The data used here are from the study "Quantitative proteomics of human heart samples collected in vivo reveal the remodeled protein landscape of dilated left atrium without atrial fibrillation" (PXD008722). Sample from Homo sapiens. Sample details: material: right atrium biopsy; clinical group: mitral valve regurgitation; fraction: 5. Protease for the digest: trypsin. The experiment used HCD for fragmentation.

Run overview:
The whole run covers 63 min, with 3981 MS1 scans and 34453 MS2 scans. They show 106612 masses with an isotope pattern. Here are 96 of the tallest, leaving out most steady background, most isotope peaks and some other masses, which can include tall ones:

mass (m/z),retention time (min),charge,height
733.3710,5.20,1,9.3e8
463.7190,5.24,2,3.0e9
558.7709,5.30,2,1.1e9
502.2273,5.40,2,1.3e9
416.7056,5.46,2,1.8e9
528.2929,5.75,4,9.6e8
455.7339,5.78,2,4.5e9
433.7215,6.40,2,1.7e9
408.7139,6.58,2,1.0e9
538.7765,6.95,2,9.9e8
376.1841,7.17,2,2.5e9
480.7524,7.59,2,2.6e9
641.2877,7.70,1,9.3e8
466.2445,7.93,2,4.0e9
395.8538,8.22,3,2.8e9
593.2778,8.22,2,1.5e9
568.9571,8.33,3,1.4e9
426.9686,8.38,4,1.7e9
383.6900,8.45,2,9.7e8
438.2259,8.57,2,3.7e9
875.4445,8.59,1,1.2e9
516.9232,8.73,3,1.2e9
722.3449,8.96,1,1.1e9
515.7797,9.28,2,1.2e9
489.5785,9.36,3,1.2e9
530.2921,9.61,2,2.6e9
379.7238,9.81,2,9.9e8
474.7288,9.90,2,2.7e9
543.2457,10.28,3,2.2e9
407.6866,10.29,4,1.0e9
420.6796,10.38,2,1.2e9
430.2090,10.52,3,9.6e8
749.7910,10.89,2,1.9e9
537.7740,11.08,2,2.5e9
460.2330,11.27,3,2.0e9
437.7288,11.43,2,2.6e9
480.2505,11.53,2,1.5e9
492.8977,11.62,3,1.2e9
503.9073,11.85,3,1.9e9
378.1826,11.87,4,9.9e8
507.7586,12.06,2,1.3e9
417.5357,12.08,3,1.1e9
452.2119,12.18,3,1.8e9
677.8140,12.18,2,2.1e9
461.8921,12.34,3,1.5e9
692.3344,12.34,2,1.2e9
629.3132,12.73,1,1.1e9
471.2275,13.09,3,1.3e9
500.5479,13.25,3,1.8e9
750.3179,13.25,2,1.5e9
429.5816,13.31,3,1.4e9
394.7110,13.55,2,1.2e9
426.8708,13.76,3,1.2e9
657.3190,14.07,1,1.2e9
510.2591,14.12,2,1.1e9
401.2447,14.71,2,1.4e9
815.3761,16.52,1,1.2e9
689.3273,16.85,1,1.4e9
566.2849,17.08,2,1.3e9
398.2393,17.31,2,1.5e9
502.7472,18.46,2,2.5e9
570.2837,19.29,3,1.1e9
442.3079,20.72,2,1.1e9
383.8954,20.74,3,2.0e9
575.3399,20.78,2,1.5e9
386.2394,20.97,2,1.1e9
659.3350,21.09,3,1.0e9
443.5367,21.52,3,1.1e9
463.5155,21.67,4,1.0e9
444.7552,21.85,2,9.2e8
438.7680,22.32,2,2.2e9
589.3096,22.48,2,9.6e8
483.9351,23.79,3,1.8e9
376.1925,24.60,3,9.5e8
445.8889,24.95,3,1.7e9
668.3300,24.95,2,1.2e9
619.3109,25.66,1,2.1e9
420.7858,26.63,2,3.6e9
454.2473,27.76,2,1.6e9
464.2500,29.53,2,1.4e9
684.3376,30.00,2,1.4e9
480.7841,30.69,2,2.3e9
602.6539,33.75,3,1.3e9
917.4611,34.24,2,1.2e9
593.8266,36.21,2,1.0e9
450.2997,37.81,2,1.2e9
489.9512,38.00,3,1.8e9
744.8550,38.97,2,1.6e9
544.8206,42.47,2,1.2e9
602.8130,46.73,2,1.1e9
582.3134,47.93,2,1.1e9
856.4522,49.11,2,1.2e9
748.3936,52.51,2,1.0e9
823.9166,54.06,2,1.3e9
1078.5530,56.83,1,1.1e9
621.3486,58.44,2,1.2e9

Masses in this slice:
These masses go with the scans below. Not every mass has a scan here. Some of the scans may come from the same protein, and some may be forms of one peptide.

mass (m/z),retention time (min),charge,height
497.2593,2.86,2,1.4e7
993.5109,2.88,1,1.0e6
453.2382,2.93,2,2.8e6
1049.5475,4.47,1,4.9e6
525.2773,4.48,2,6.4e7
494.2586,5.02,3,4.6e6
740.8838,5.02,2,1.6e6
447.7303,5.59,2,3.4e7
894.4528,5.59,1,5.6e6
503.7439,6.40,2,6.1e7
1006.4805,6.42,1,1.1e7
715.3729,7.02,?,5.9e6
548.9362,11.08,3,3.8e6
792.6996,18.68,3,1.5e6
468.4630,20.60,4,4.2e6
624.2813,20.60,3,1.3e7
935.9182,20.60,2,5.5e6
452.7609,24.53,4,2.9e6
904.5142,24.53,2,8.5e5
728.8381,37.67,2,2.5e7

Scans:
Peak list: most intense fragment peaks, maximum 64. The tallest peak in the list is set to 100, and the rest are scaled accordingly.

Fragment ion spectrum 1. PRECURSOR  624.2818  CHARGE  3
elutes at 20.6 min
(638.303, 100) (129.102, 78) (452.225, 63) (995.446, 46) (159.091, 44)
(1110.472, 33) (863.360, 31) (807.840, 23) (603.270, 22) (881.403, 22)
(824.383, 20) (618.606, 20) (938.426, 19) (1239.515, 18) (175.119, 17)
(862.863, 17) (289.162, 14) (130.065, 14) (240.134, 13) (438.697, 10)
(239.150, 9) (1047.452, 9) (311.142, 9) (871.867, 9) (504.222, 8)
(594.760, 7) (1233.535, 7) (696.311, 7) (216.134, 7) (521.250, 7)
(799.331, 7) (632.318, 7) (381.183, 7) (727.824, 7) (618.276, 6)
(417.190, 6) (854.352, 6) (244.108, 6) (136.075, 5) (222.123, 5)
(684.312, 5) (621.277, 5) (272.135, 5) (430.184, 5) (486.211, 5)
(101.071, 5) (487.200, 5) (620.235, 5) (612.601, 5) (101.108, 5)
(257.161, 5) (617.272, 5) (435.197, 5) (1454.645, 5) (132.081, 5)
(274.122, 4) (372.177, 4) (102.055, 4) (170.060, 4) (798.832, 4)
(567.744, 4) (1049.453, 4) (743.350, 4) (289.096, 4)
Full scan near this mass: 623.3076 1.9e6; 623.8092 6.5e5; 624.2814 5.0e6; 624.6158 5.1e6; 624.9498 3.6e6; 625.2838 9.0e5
Proposed peptide: KQC(+57.02)SKEDGGGWWYNR (0.99)
From: Fibrinogen beta chain (FGB, P02675)
Identified fragments: 175.119 = y(1), 289.162 = y(2), 452.225 = y(3), 638.303 = y(4), 824.383 = y(5), 881.403 = y(6), 938.426 = y(7), 995.446 = y(8), 1110.472 = y(9), 1239.515 = y(10), 684.312 = y(11)²⁺, 1454.645 = y(12), 727.824 = y(12)²⁺, 807.840 = y(13)²⁺, 871.867 = y(14)²⁺, 257.161 = b(2), 417.190 = b(3), 504.222 = b(4), 632.318 = b(5), 381.183 = b(6)²⁺, 438.697 = b(7)²⁺, 1047.452 = b(10), 1233.535 = b(11), 617.272 = b(11)²⁺, 272.135 = y(2)-NH3, 435.197 = y(3)-NH3, 621.277 = y(4)-NH3, 311.142 = y(4)-NH3²⁺, 798.832 = y(13)-H2O²⁺, 799.331 = y(13)-NH3²⁺, 862.863 = y(14)-H2O²⁺, 863.360 = y(14)-NH3²⁺, 239.150 = b(2)-H2O, 240.134 = b(2)-NH3, 486.211 = b(4)-H2O, 487.200 = b(4)-NH3, 743.350 = b(6)-H2O, 372.177 = b(6)-H2O²⁺, 430.184 = b(7)-NH3²⁺, 101.108 = a(1), 618.276 = parent-H2O³⁺, 618.606 = parent-NH3³⁺, 216.134 = internal SK, 244.108 = internal GW, 289.096 = internal QC(+57.02), 101.071 = immonium Q, 102.055 = immonium E, 136.075 = immonium Y, 159.091 = immonium W

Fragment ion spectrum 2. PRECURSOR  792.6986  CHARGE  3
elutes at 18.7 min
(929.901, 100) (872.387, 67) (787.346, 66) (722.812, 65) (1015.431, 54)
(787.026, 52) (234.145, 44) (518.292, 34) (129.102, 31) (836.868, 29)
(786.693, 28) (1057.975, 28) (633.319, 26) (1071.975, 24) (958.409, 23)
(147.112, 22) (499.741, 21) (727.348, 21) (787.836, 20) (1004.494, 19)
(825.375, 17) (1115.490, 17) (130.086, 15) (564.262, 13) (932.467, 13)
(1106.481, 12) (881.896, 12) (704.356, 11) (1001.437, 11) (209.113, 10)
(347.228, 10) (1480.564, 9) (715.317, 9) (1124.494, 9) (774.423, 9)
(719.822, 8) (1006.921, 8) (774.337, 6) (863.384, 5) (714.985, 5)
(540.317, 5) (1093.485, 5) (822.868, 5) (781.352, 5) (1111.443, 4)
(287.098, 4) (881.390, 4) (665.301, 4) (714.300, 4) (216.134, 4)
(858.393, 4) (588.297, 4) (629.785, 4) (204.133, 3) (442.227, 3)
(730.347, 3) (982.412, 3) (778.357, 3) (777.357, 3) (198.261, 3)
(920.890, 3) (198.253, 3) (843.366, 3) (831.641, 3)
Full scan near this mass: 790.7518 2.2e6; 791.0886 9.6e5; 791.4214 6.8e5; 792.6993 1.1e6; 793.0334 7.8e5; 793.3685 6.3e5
Proposed peptide: RQAQQDRDEMADEVAN(+0.98)GNLSK (0.99)
From: Myosin-14 (MYH14, Q7Z406)
Identified fragments: 147.112 = y(1), 234.145 = y(2), 347.228 = y(3), 518.292 = y(5), 633.319 = y(6), 704.356 = y(7), 932.467 = y(9), 825.375 = y(15)²⁺, 727.348 = b(6), 442.227 = b(7)²⁺, 499.741 = b(8)²⁺, 564.262 = b(9)²⁺, 629.785 = b(10)²⁺, 665.301 = b(11)²⁺, 722.812 = b(12)²⁺, 836.868 = b(14)²⁺, 872.387 = b(15)²⁺, 929.901 = b(16)²⁺, 958.409 = b(17)²⁺, 1015.431 = b(18)²⁺, 1071.975 = b(19)²⁺, 1115.490 = b(20)²⁺, 129.102 = y(1)-H2O, 130.086 = y(1)-NH3, 216.134 = y(2)-H2O, 714.300 = b(12)-NH3²⁺, 863.384 = b(15)-H2O²⁺, 920.890 = b(16)-H2O²⁺, 1006.921 = b(18)-NH3²⁺, 1106.481 = b(20)-H2O²⁺, 786.693 = parent-H2O³⁺, 787.026 = parent-NH3³⁺, 287.098 = internal N(+0.98)GN

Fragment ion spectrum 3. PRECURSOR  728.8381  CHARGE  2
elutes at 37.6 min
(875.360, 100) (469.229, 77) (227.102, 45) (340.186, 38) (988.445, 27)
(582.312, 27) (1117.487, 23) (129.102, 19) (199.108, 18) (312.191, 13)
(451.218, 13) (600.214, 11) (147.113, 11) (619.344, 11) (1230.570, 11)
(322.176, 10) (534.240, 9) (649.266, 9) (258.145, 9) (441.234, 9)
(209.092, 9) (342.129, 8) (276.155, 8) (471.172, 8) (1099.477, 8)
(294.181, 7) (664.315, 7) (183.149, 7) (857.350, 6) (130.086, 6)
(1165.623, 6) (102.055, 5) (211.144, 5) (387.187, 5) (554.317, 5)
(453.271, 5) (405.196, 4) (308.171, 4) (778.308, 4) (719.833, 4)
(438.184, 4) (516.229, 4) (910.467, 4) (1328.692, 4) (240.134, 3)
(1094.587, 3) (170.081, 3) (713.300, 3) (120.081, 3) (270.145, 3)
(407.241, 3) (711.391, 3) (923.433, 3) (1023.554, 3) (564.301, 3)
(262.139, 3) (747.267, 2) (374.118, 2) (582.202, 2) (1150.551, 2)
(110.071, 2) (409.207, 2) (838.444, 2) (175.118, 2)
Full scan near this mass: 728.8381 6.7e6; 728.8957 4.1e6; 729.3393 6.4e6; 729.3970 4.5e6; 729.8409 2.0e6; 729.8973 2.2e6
Proposed peptide: none found

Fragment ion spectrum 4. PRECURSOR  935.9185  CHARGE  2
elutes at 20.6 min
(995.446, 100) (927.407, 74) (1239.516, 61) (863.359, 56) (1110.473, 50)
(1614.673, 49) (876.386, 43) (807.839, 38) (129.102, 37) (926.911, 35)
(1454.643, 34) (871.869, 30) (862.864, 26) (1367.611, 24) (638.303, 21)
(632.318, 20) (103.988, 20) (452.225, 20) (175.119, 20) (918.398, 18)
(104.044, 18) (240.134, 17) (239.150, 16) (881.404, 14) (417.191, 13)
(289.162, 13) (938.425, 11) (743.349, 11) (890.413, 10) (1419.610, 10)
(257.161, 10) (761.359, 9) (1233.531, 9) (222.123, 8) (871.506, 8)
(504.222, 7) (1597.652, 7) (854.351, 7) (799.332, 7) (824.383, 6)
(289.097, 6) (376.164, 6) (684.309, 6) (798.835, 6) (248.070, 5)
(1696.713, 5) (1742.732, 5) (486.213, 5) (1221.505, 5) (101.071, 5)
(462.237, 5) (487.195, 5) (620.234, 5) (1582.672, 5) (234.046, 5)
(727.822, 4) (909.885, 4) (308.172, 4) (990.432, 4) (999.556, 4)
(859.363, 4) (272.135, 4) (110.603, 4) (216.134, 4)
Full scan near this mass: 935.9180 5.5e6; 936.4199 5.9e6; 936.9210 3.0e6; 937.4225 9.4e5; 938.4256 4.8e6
Same neutral mass as scan 1, in a different charge state and at about the same time. Shared peaks include that scan's y(8), y(9), y(10), y(11)²⁺, y(12), y(12)²⁺, y(13)²⁺ and y(14)²⁺.
Proposed peptide: KQC(+57.02)SKEDGGGWWYNR (0.99)
From: Fibrinogen beta chain (FGB, P02675)
Identified fragments: 175.119 = y(1), 289.162 = y(2), 452.225 = y(3), 638.303 = y(4), 824.383 = y(5), 881.404 = y(6), 938.425 = y(7), 995.446 = y(8), 1110.473 = y(9), 1239.516 = y(10), 1367.611 = y(11), 684.309 = y(11)²⁺, 1454.643 = y(12), 727.822 = y(12)²⁺, 1614.673 = y(13), 807.839 = y(13)²⁺, 1742.732 = y(14), 871.869 = y(14)²⁺, 257.161 = b(2), 417.191 = b(3), 504.222 = b(4), 632.318 = b(5), 761.359 = b(6), 876.386 = b(7), 990.432 = b(9), 1233.531 = b(11), 1419.610 = b(12), 1582.672 = b(13), 1696.713 = b(14), 272.135 = y(2)-NH3, 1221.505 = y(10)-H2O, 1597.652 = y(13)-NH3, 798.835 = y(13)-H2O²⁺, 799.332 = y(13)-NH3²⁺, 862.864 = y(14)-H2O²⁺, 863.359 = y(14)-NH3²⁺, 239.150 = b(2)-H2O, 240.134 = b(2)-NH3, 486.213 = b(4)-H2O, 487.195 = b(4)-NH3, 743.349 = b(6)-H2O, 859.363 = b(7)-NH3, 926.911 = parent-H2O²⁺, 927.407 = parent-NH3²⁺, 216.134 = internal SK, 248.070 = internal C(+57.02)S, 289.097 = internal QC(+57.02), 376.164 = internal C(+57.02)SK, 101.071 = immonium Q

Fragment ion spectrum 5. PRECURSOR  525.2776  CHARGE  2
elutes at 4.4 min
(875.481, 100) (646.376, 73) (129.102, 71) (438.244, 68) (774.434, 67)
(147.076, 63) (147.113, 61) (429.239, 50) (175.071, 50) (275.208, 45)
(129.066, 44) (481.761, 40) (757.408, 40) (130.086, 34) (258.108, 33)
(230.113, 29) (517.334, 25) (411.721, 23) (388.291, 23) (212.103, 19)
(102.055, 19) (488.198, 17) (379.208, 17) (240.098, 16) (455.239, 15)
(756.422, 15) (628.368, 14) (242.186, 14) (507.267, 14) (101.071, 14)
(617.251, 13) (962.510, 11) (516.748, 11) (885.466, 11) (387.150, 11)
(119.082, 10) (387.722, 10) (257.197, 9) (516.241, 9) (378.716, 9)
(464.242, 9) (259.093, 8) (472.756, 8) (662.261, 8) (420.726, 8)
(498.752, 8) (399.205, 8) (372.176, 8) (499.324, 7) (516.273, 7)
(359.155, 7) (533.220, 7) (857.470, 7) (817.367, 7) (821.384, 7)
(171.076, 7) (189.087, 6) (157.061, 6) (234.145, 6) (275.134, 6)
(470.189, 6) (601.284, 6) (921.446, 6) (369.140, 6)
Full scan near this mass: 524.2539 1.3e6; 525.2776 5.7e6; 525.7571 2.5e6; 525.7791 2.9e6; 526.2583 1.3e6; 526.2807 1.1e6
Proposed peptide: SSTQEEIKK (0.99)
From: Cofilin-2 (CFL2, Q9Y281)
Identified fragments: 147.113 = y(1), 275.208 = y(2), 388.291 = y(3), 517.334 = y(4), 646.376 = y(5), 774.434 = y(6), 387.722 = y(6)²⁺, 875.481 = y(7), 438.244 = y(7)²⁺, 962.510 = y(8), 481.761 = y(8)²⁺, 175.071 = b(2), 533.220 = b(5), 662.261 = b(6), 129.102 = y(1)-H2O, 130.086 = y(1)-NH3, 257.197 = y(2)-H2O, 499.324 = y(4)-H2O, 628.368 = y(5)-H2O, 756.422 = y(6)-H2O, 757.408 = y(6)-NH3, 378.716 = y(6)-H2O²⁺, 379.208 = y(6)-NH3²⁺, 857.470 = y(7)-H2O, 429.239 = y(7)-H2O²⁺, 472.756 = y(8)-H2O²⁺, 157.061 = b(2)-H2O, 258.108 = b(3)-H2O, 387.150 = b(4)-NH3, 147.076 = a(2), 516.273 = parent-H2O²⁺, 171.076 = internal ST-H2O, 189.087 = internal ST, 212.103 = internal TQ-H2O, 230.113 = internal TQ, 242.186 = internal IK, 259.093 = internal EE, 359.155 = internal TQE, 372.176 = internal EEI, 488.198 = internal TQEE, 101.071 = immonium Q, 102.055 = immonium E

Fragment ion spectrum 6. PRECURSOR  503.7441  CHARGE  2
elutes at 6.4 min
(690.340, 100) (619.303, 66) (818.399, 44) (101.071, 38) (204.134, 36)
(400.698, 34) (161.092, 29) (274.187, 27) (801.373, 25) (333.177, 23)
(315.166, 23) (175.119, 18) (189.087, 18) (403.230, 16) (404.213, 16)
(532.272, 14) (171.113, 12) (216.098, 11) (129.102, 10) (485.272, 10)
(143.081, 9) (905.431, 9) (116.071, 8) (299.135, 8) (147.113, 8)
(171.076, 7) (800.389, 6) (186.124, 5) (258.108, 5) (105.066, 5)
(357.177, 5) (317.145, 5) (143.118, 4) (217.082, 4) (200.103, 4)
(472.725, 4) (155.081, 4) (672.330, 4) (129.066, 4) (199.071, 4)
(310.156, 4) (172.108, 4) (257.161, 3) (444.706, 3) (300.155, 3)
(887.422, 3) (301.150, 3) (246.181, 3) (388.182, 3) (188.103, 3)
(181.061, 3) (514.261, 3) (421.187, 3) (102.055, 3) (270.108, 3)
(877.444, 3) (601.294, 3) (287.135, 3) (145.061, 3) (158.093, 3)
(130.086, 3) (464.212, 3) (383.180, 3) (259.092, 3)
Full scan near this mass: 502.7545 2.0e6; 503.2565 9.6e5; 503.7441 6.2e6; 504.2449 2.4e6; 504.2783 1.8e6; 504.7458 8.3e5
Proposed peptide: TSQASEEVR (0.99)
From: Titin (TTN, Q8WZ42)
Identified fragments: 175.119 = y(1), 274.187 = y(2), 403.230 = y(3), 532.272 = y(4), 619.303 = y(5), 310.156 = y(5)²⁺, 690.340 = y(6), 818.399 = y(7), 905.431 = y(8), 189.087 = b(2), 317.145 = b(3), 388.182 = b(4), 158.093 = y(1)-NH3, 257.161 = y(2)-NH3, 514.261 = y(4)-H2O, 601.294 = y(5)-H2O, 301.150 = y(5)-H2O²⁺, 672.330 = y(6)-H2O, 800.389 = y(7)-H2O, 801.373 = y(7)-NH3, 400.698 = y(7)-H2O²⁺, 887.422 = y(8)-H2O, 444.706 = y(8)-NH3²⁺, 171.076 = b(2)-H2O, 299.135 = b(3)-H2O, 161.092 = a(2), 172.108 = internal QA-CO, 188.103 = internal SQ-CO, 199.071 = internal SE-H2O, 200.103 = internal QA, 216.098 = internal SQ, 217.082 = internal SE, 259.092 = internal EE, 287.135 = internal SQA, 101.071 = immonium Q, 102.055 = immonium E

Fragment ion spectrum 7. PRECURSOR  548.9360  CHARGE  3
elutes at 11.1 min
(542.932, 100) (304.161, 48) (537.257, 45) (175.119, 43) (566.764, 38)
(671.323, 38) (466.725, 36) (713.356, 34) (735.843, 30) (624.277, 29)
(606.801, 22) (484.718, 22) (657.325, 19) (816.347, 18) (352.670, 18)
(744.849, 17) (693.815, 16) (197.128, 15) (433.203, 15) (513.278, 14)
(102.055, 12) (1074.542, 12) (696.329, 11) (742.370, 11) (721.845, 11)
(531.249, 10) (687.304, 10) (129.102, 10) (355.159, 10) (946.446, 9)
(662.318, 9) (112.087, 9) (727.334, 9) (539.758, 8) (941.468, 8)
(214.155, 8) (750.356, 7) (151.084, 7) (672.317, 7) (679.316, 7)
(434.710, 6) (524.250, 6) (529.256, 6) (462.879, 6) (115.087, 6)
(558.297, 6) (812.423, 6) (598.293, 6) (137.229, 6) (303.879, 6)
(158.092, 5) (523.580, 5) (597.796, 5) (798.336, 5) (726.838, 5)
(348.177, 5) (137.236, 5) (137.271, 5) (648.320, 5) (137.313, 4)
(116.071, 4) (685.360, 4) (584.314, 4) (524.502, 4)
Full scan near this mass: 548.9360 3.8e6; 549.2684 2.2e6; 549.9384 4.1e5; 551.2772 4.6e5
Proposed peptide: QLRDAEVERDEER (0.99)
From: Myosin-14 (MYH14, Q7Z406)
Identified fragments: 175.119 = y(1), 304.161 = y(2), 433.203 = y(3), 352.670 = y(5)²⁺, 466.725 = y(7)²⁺, 531.249 = y(8)²⁺, 566.764 = y(9)²⁺, 624.277 = y(10)²⁺, 513.278 = b(4), 584.314 = b(5), 713.356 = b(6), 812.423 = b(7), 941.468 = b(8), 606.801 = b(10)²⁺, 671.323 = b(11)²⁺, 735.843 = b(12)²⁺, 158.092 = y(1)-NH3, 687.304 = y(5)-NH3, 816.347 = y(6)-NH3, 693.815 = y(11)-NH3²⁺, 750.356 = y(12)-NH3²⁺, 696.329 = b(6)-NH3, 348.177 = b(6)-H2O²⁺, 597.796 = b(10)-H2O²⁺, 598.293 = b(10)-NH3²⁺, 662.318 = b(11)-H2O²⁺, 726.838 = b(12)-H2O²⁺, 727.334 = b(12)-NH3²⁺, 214.155 = a(2), 685.360 = a(6), 542.932 = parent-H2O³⁺, 102.055 = immonium E, 112.087 = immonium R-NH3

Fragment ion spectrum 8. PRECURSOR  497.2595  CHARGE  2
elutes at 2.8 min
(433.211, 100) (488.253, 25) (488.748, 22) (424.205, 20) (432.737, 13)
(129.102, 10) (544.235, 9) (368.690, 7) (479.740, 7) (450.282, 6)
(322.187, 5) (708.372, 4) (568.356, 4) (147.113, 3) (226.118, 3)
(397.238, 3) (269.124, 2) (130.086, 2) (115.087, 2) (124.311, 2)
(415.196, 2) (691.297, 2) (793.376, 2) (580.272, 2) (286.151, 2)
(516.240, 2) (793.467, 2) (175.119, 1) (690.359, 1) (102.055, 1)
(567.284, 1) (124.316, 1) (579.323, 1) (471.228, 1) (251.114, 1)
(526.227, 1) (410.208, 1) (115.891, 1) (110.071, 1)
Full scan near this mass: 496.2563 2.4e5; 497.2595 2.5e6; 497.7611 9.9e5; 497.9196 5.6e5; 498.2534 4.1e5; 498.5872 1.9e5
Proposed peptide: EREEFRK (0.99)
From: COX assembly mitochondrial protein homolog (CMC1, Q7Z7K0)
Identified fragments: 147.113 = y(1), 450.282 = y(3), 579.323 = y(4), 708.372 = y(5), 432.737 = y(6)²⁺, 286.151 = b(2), 415.196 = b(3), 544.235 = b(4), 691.297 = b(5), 424.205 = b(6)²⁺, 129.102 = y(1)-H2O, 130.086 = y(1)-NH3, 690.359 = y(5)-H2O, 269.124 = b(2)-NH3, 526.227 = b(4)-H2O, 102.055 = a(1), 516.240 = a(4), 488.253 = parent-H2O²⁺, 488.748 = parent-NH3²⁺

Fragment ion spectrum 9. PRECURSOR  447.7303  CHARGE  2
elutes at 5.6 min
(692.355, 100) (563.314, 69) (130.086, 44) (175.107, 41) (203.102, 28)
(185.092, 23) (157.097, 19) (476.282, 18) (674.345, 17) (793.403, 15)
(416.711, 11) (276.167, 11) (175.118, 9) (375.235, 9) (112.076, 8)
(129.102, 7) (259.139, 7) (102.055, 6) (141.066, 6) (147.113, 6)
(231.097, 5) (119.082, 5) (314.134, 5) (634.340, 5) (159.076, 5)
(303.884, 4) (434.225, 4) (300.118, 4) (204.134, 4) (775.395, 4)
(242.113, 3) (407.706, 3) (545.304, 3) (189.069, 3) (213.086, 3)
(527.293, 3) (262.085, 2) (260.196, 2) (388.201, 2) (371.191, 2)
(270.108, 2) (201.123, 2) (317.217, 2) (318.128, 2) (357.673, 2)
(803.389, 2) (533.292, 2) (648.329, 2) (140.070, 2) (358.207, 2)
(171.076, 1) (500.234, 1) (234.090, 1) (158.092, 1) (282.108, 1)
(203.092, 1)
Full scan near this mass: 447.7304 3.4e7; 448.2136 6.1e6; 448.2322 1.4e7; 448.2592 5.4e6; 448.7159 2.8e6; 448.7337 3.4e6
Proposed peptide: TTESTVTR (0.99)
From: Titin (TTN, Q8WZ42)
Identified fragments: 175.118 = y(1), 276.167 = y(2), 375.235 = y(3), 476.282 = y(4), 563.314 = y(5), 692.355 = y(6), 793.403 = y(7), 203.102 = b(2), 158.092 = y(1)-NH3, 259.139 = y(2)-NH3, 358.207 = y(3)-NH3, 545.304 = y(5)-H2O, 674.345 = y(6)-H2O, 775.395 = y(7)-H2O, 388.201 = y(7)-H2O²⁺, 185.092 = b(2)-H2O, 314.134 = b(3)-H2O, 175.107 = a(2), 201.123 = internal TV, 213.086 = internal TE-H2O, 231.097 = internal TE, 300.118 = internal TES-H2O, 318.128 = internal TES, 102.055 = immonium E

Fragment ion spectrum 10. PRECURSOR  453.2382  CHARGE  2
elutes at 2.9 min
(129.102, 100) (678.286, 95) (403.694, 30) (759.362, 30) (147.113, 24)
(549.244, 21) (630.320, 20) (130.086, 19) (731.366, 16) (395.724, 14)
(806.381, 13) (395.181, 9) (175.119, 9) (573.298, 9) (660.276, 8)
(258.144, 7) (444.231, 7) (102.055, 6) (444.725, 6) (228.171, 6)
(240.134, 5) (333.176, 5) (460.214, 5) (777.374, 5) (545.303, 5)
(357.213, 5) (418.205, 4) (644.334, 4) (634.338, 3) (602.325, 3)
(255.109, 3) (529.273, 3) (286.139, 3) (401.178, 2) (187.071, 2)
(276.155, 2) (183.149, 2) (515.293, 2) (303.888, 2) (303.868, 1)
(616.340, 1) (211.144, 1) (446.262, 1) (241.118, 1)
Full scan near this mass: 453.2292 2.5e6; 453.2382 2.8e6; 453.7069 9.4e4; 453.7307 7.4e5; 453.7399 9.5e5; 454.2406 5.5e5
Proposed peptide: DRSTLGEK (0.99)
From: Cofilin-2 (CFL2, Q9Y281)
Identified fragments: 147.113 = y(1), 276.155 = y(2), 333.176 = y(3), 446.262 = y(4), 634.338 = y(6), 395.724 = y(7)²⁺, 460.214 = b(4), 573.298 = b(5), 630.320 = b(6), 759.362 = b(7), 129.102 = y(1)-H2O, 130.086 = y(1)-NH3, 258.144 = y(2)-H2O, 255.109 = b(2)-NH3, 545.303 = a(5), 602.325 = a(6), 731.366 = a(7), 444.231 = parent-H2O²⁺, 444.725 = parent-NH3²⁺, 102.055 = immonium E
Apparently also in the isolation window: VKEMNER, charge 2, m/z 453.23; its peaks: 175.119 = y(1), 228.171 = b(2), 357.213 = b(3), 418.205 = y(3), 549.244 = y(4), 678.286 = y(5), 806.381 = y(6)

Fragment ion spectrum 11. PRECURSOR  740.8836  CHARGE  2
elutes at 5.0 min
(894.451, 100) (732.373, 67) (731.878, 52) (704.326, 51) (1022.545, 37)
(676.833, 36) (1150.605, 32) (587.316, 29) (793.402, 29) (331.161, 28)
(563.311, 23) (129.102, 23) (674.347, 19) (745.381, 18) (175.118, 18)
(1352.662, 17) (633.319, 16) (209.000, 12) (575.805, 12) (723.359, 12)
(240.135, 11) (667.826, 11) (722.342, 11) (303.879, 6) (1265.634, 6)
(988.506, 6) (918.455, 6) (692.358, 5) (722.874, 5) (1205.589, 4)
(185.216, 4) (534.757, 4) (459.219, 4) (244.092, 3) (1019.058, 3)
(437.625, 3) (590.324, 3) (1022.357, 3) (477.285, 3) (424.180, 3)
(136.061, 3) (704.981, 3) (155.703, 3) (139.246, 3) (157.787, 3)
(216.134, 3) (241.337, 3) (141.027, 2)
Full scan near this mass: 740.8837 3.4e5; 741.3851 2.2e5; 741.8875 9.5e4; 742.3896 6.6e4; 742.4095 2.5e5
Against scan 9, the neutral mass is about 586.31 Da heavier. Shared peaks include scan 9's y(1), y(5), y(6) and y(7).
Proposed peptide: KSDQKTTESTVTR (0.99)
From: Titin (TTN, Q8WZ42)
Identified fragments: 175.118 = y(1), 563.311 = y(5), 692.358 = y(6), 793.402 = y(7), 894.451 = y(8), 1022.545 = y(9), 1150.605 = y(10), 575.805 = y(10)²⁺, 1265.634 = y(11), 633.319 = y(11)²⁺, 1352.662 = y(12), 676.833 = y(12)²⁺, 216.134 = b(2), 331.161 = b(3), 459.219 = b(4), 587.316 = b(5), 918.455 = b(8), 1205.589 = b(11), 674.347 = y(6)-H2O, 667.826 = y(12)-H2O²⁺, 731.878 = parent-H2O²⁺, 732.373 = parent-NH3²⁺, 244.092 = internal DQ

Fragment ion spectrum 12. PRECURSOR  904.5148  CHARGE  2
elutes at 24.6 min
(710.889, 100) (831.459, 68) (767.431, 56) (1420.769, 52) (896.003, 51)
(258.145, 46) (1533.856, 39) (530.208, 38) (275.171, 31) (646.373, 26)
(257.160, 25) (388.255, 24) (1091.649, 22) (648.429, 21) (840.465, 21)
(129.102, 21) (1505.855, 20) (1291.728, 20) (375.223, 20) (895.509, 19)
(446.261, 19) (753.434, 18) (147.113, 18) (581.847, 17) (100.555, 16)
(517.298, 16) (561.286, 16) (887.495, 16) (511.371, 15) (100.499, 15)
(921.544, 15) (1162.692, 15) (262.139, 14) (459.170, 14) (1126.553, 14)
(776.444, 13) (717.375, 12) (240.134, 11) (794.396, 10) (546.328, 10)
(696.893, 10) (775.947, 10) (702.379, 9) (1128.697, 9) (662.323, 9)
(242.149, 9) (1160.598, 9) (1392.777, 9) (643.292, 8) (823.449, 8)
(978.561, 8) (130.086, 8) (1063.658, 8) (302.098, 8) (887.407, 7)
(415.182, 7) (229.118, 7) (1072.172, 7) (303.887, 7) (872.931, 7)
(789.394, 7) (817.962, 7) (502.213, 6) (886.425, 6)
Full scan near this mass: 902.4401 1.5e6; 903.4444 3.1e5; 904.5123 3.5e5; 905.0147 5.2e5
Proposed peptide: KRILHC(+57.02)LGLAEEIQK (0.99)
From: Biliverdin reductase A (BLVRA, P53004)
Identified fragments: 147.113 = y(1), 275.171 = y(2), 388.255 = y(3), 517.298 = y(4), 717.375 = y(6), 1160.598 = y(10), 840.465 = y(14)²⁺, 511.371 = b(4), 648.429 = b(5), 921.544 = b(7), 978.561 = b(8), 1091.649 = b(9), 546.328 = b(9)²⁺, 1162.692 = b(10), 581.847 = b(10)²⁺, 1291.728 = b(11), 646.373 = b(11)²⁺, 1420.769 = b(12), 710.889 = b(12)²⁺, 1533.856 = b(13), 767.431 = b(13)²⁺, 831.459 = b(14)²⁺, 129.102 = y(1)-H2O, 130.086 = y(1)-NH3, 257.160 = y(2)-H2O, 258.145 = y(2)-NH3, 702.379 = b(12)-NH3²⁺, 1063.658 = a(9), 1392.777 = a(12), 1505.855 = a(13), 895.509 = parent-H2O²⁺, 896.003 = parent-NH3²⁺, 242.149 = internal IQ

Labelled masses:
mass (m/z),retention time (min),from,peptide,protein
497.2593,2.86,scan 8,EREEFRK,CMC1
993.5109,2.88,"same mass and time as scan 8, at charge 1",EREEFRK,CMC1
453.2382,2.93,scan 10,DRSTLGEK,CFL2
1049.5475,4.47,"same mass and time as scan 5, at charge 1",SSTQEEIKK,CFL2
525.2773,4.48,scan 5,SSTQEEIKK,CFL2
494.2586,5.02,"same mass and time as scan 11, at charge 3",KSDQKTTESTVTR,TTN
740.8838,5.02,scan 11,KSDQKTTESTVTR,TTN
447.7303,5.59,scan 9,TTESTVTR,TTN
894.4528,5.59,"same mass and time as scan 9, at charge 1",TTESTVTR,TTN
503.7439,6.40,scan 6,TSQASEEVR,TTN
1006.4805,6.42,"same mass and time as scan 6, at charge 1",TSQASEEVR,TTN
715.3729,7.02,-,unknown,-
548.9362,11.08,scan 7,QLRDAEVERDEER,MYH14
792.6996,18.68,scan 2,RQAQQDRDEMADEVAN(+0.98)GNLSK,MYH14
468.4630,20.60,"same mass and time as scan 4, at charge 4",KQC(+57.02)SKEDGGGWWYNR,FGB
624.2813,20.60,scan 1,KQC(+57.02)SKEDGGGWWYNR,FGB
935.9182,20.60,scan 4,KQC(+57.02)SKEDGGGWWYNR,FGB
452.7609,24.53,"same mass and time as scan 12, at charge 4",KRILHC(+57.02)LGLAEEIQK,BLVRA
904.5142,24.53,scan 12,KRILHC(+57.02)LGLAEEIQK,BLVRA
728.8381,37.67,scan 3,unknown,-

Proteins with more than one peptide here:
- Scans 2 and 7: 2 peptides of Myosin-14 (MYH14, Q7Z406). These scans cover residues 1614-1626 and 1721-1741 of its 1995 residues.
- Scans 5 and 10: 2 peptides of Cofilin-2 (CFL2, Q9Y281). These scans cover residues 23-31 and 145-152 of its 166 residues.
- Scans 6, 9 and 11: 3 peptides of Titin (TTN, Q8WZ42). These scans cover residues 33753-33765 and 33955-33963 of its 34350 residues.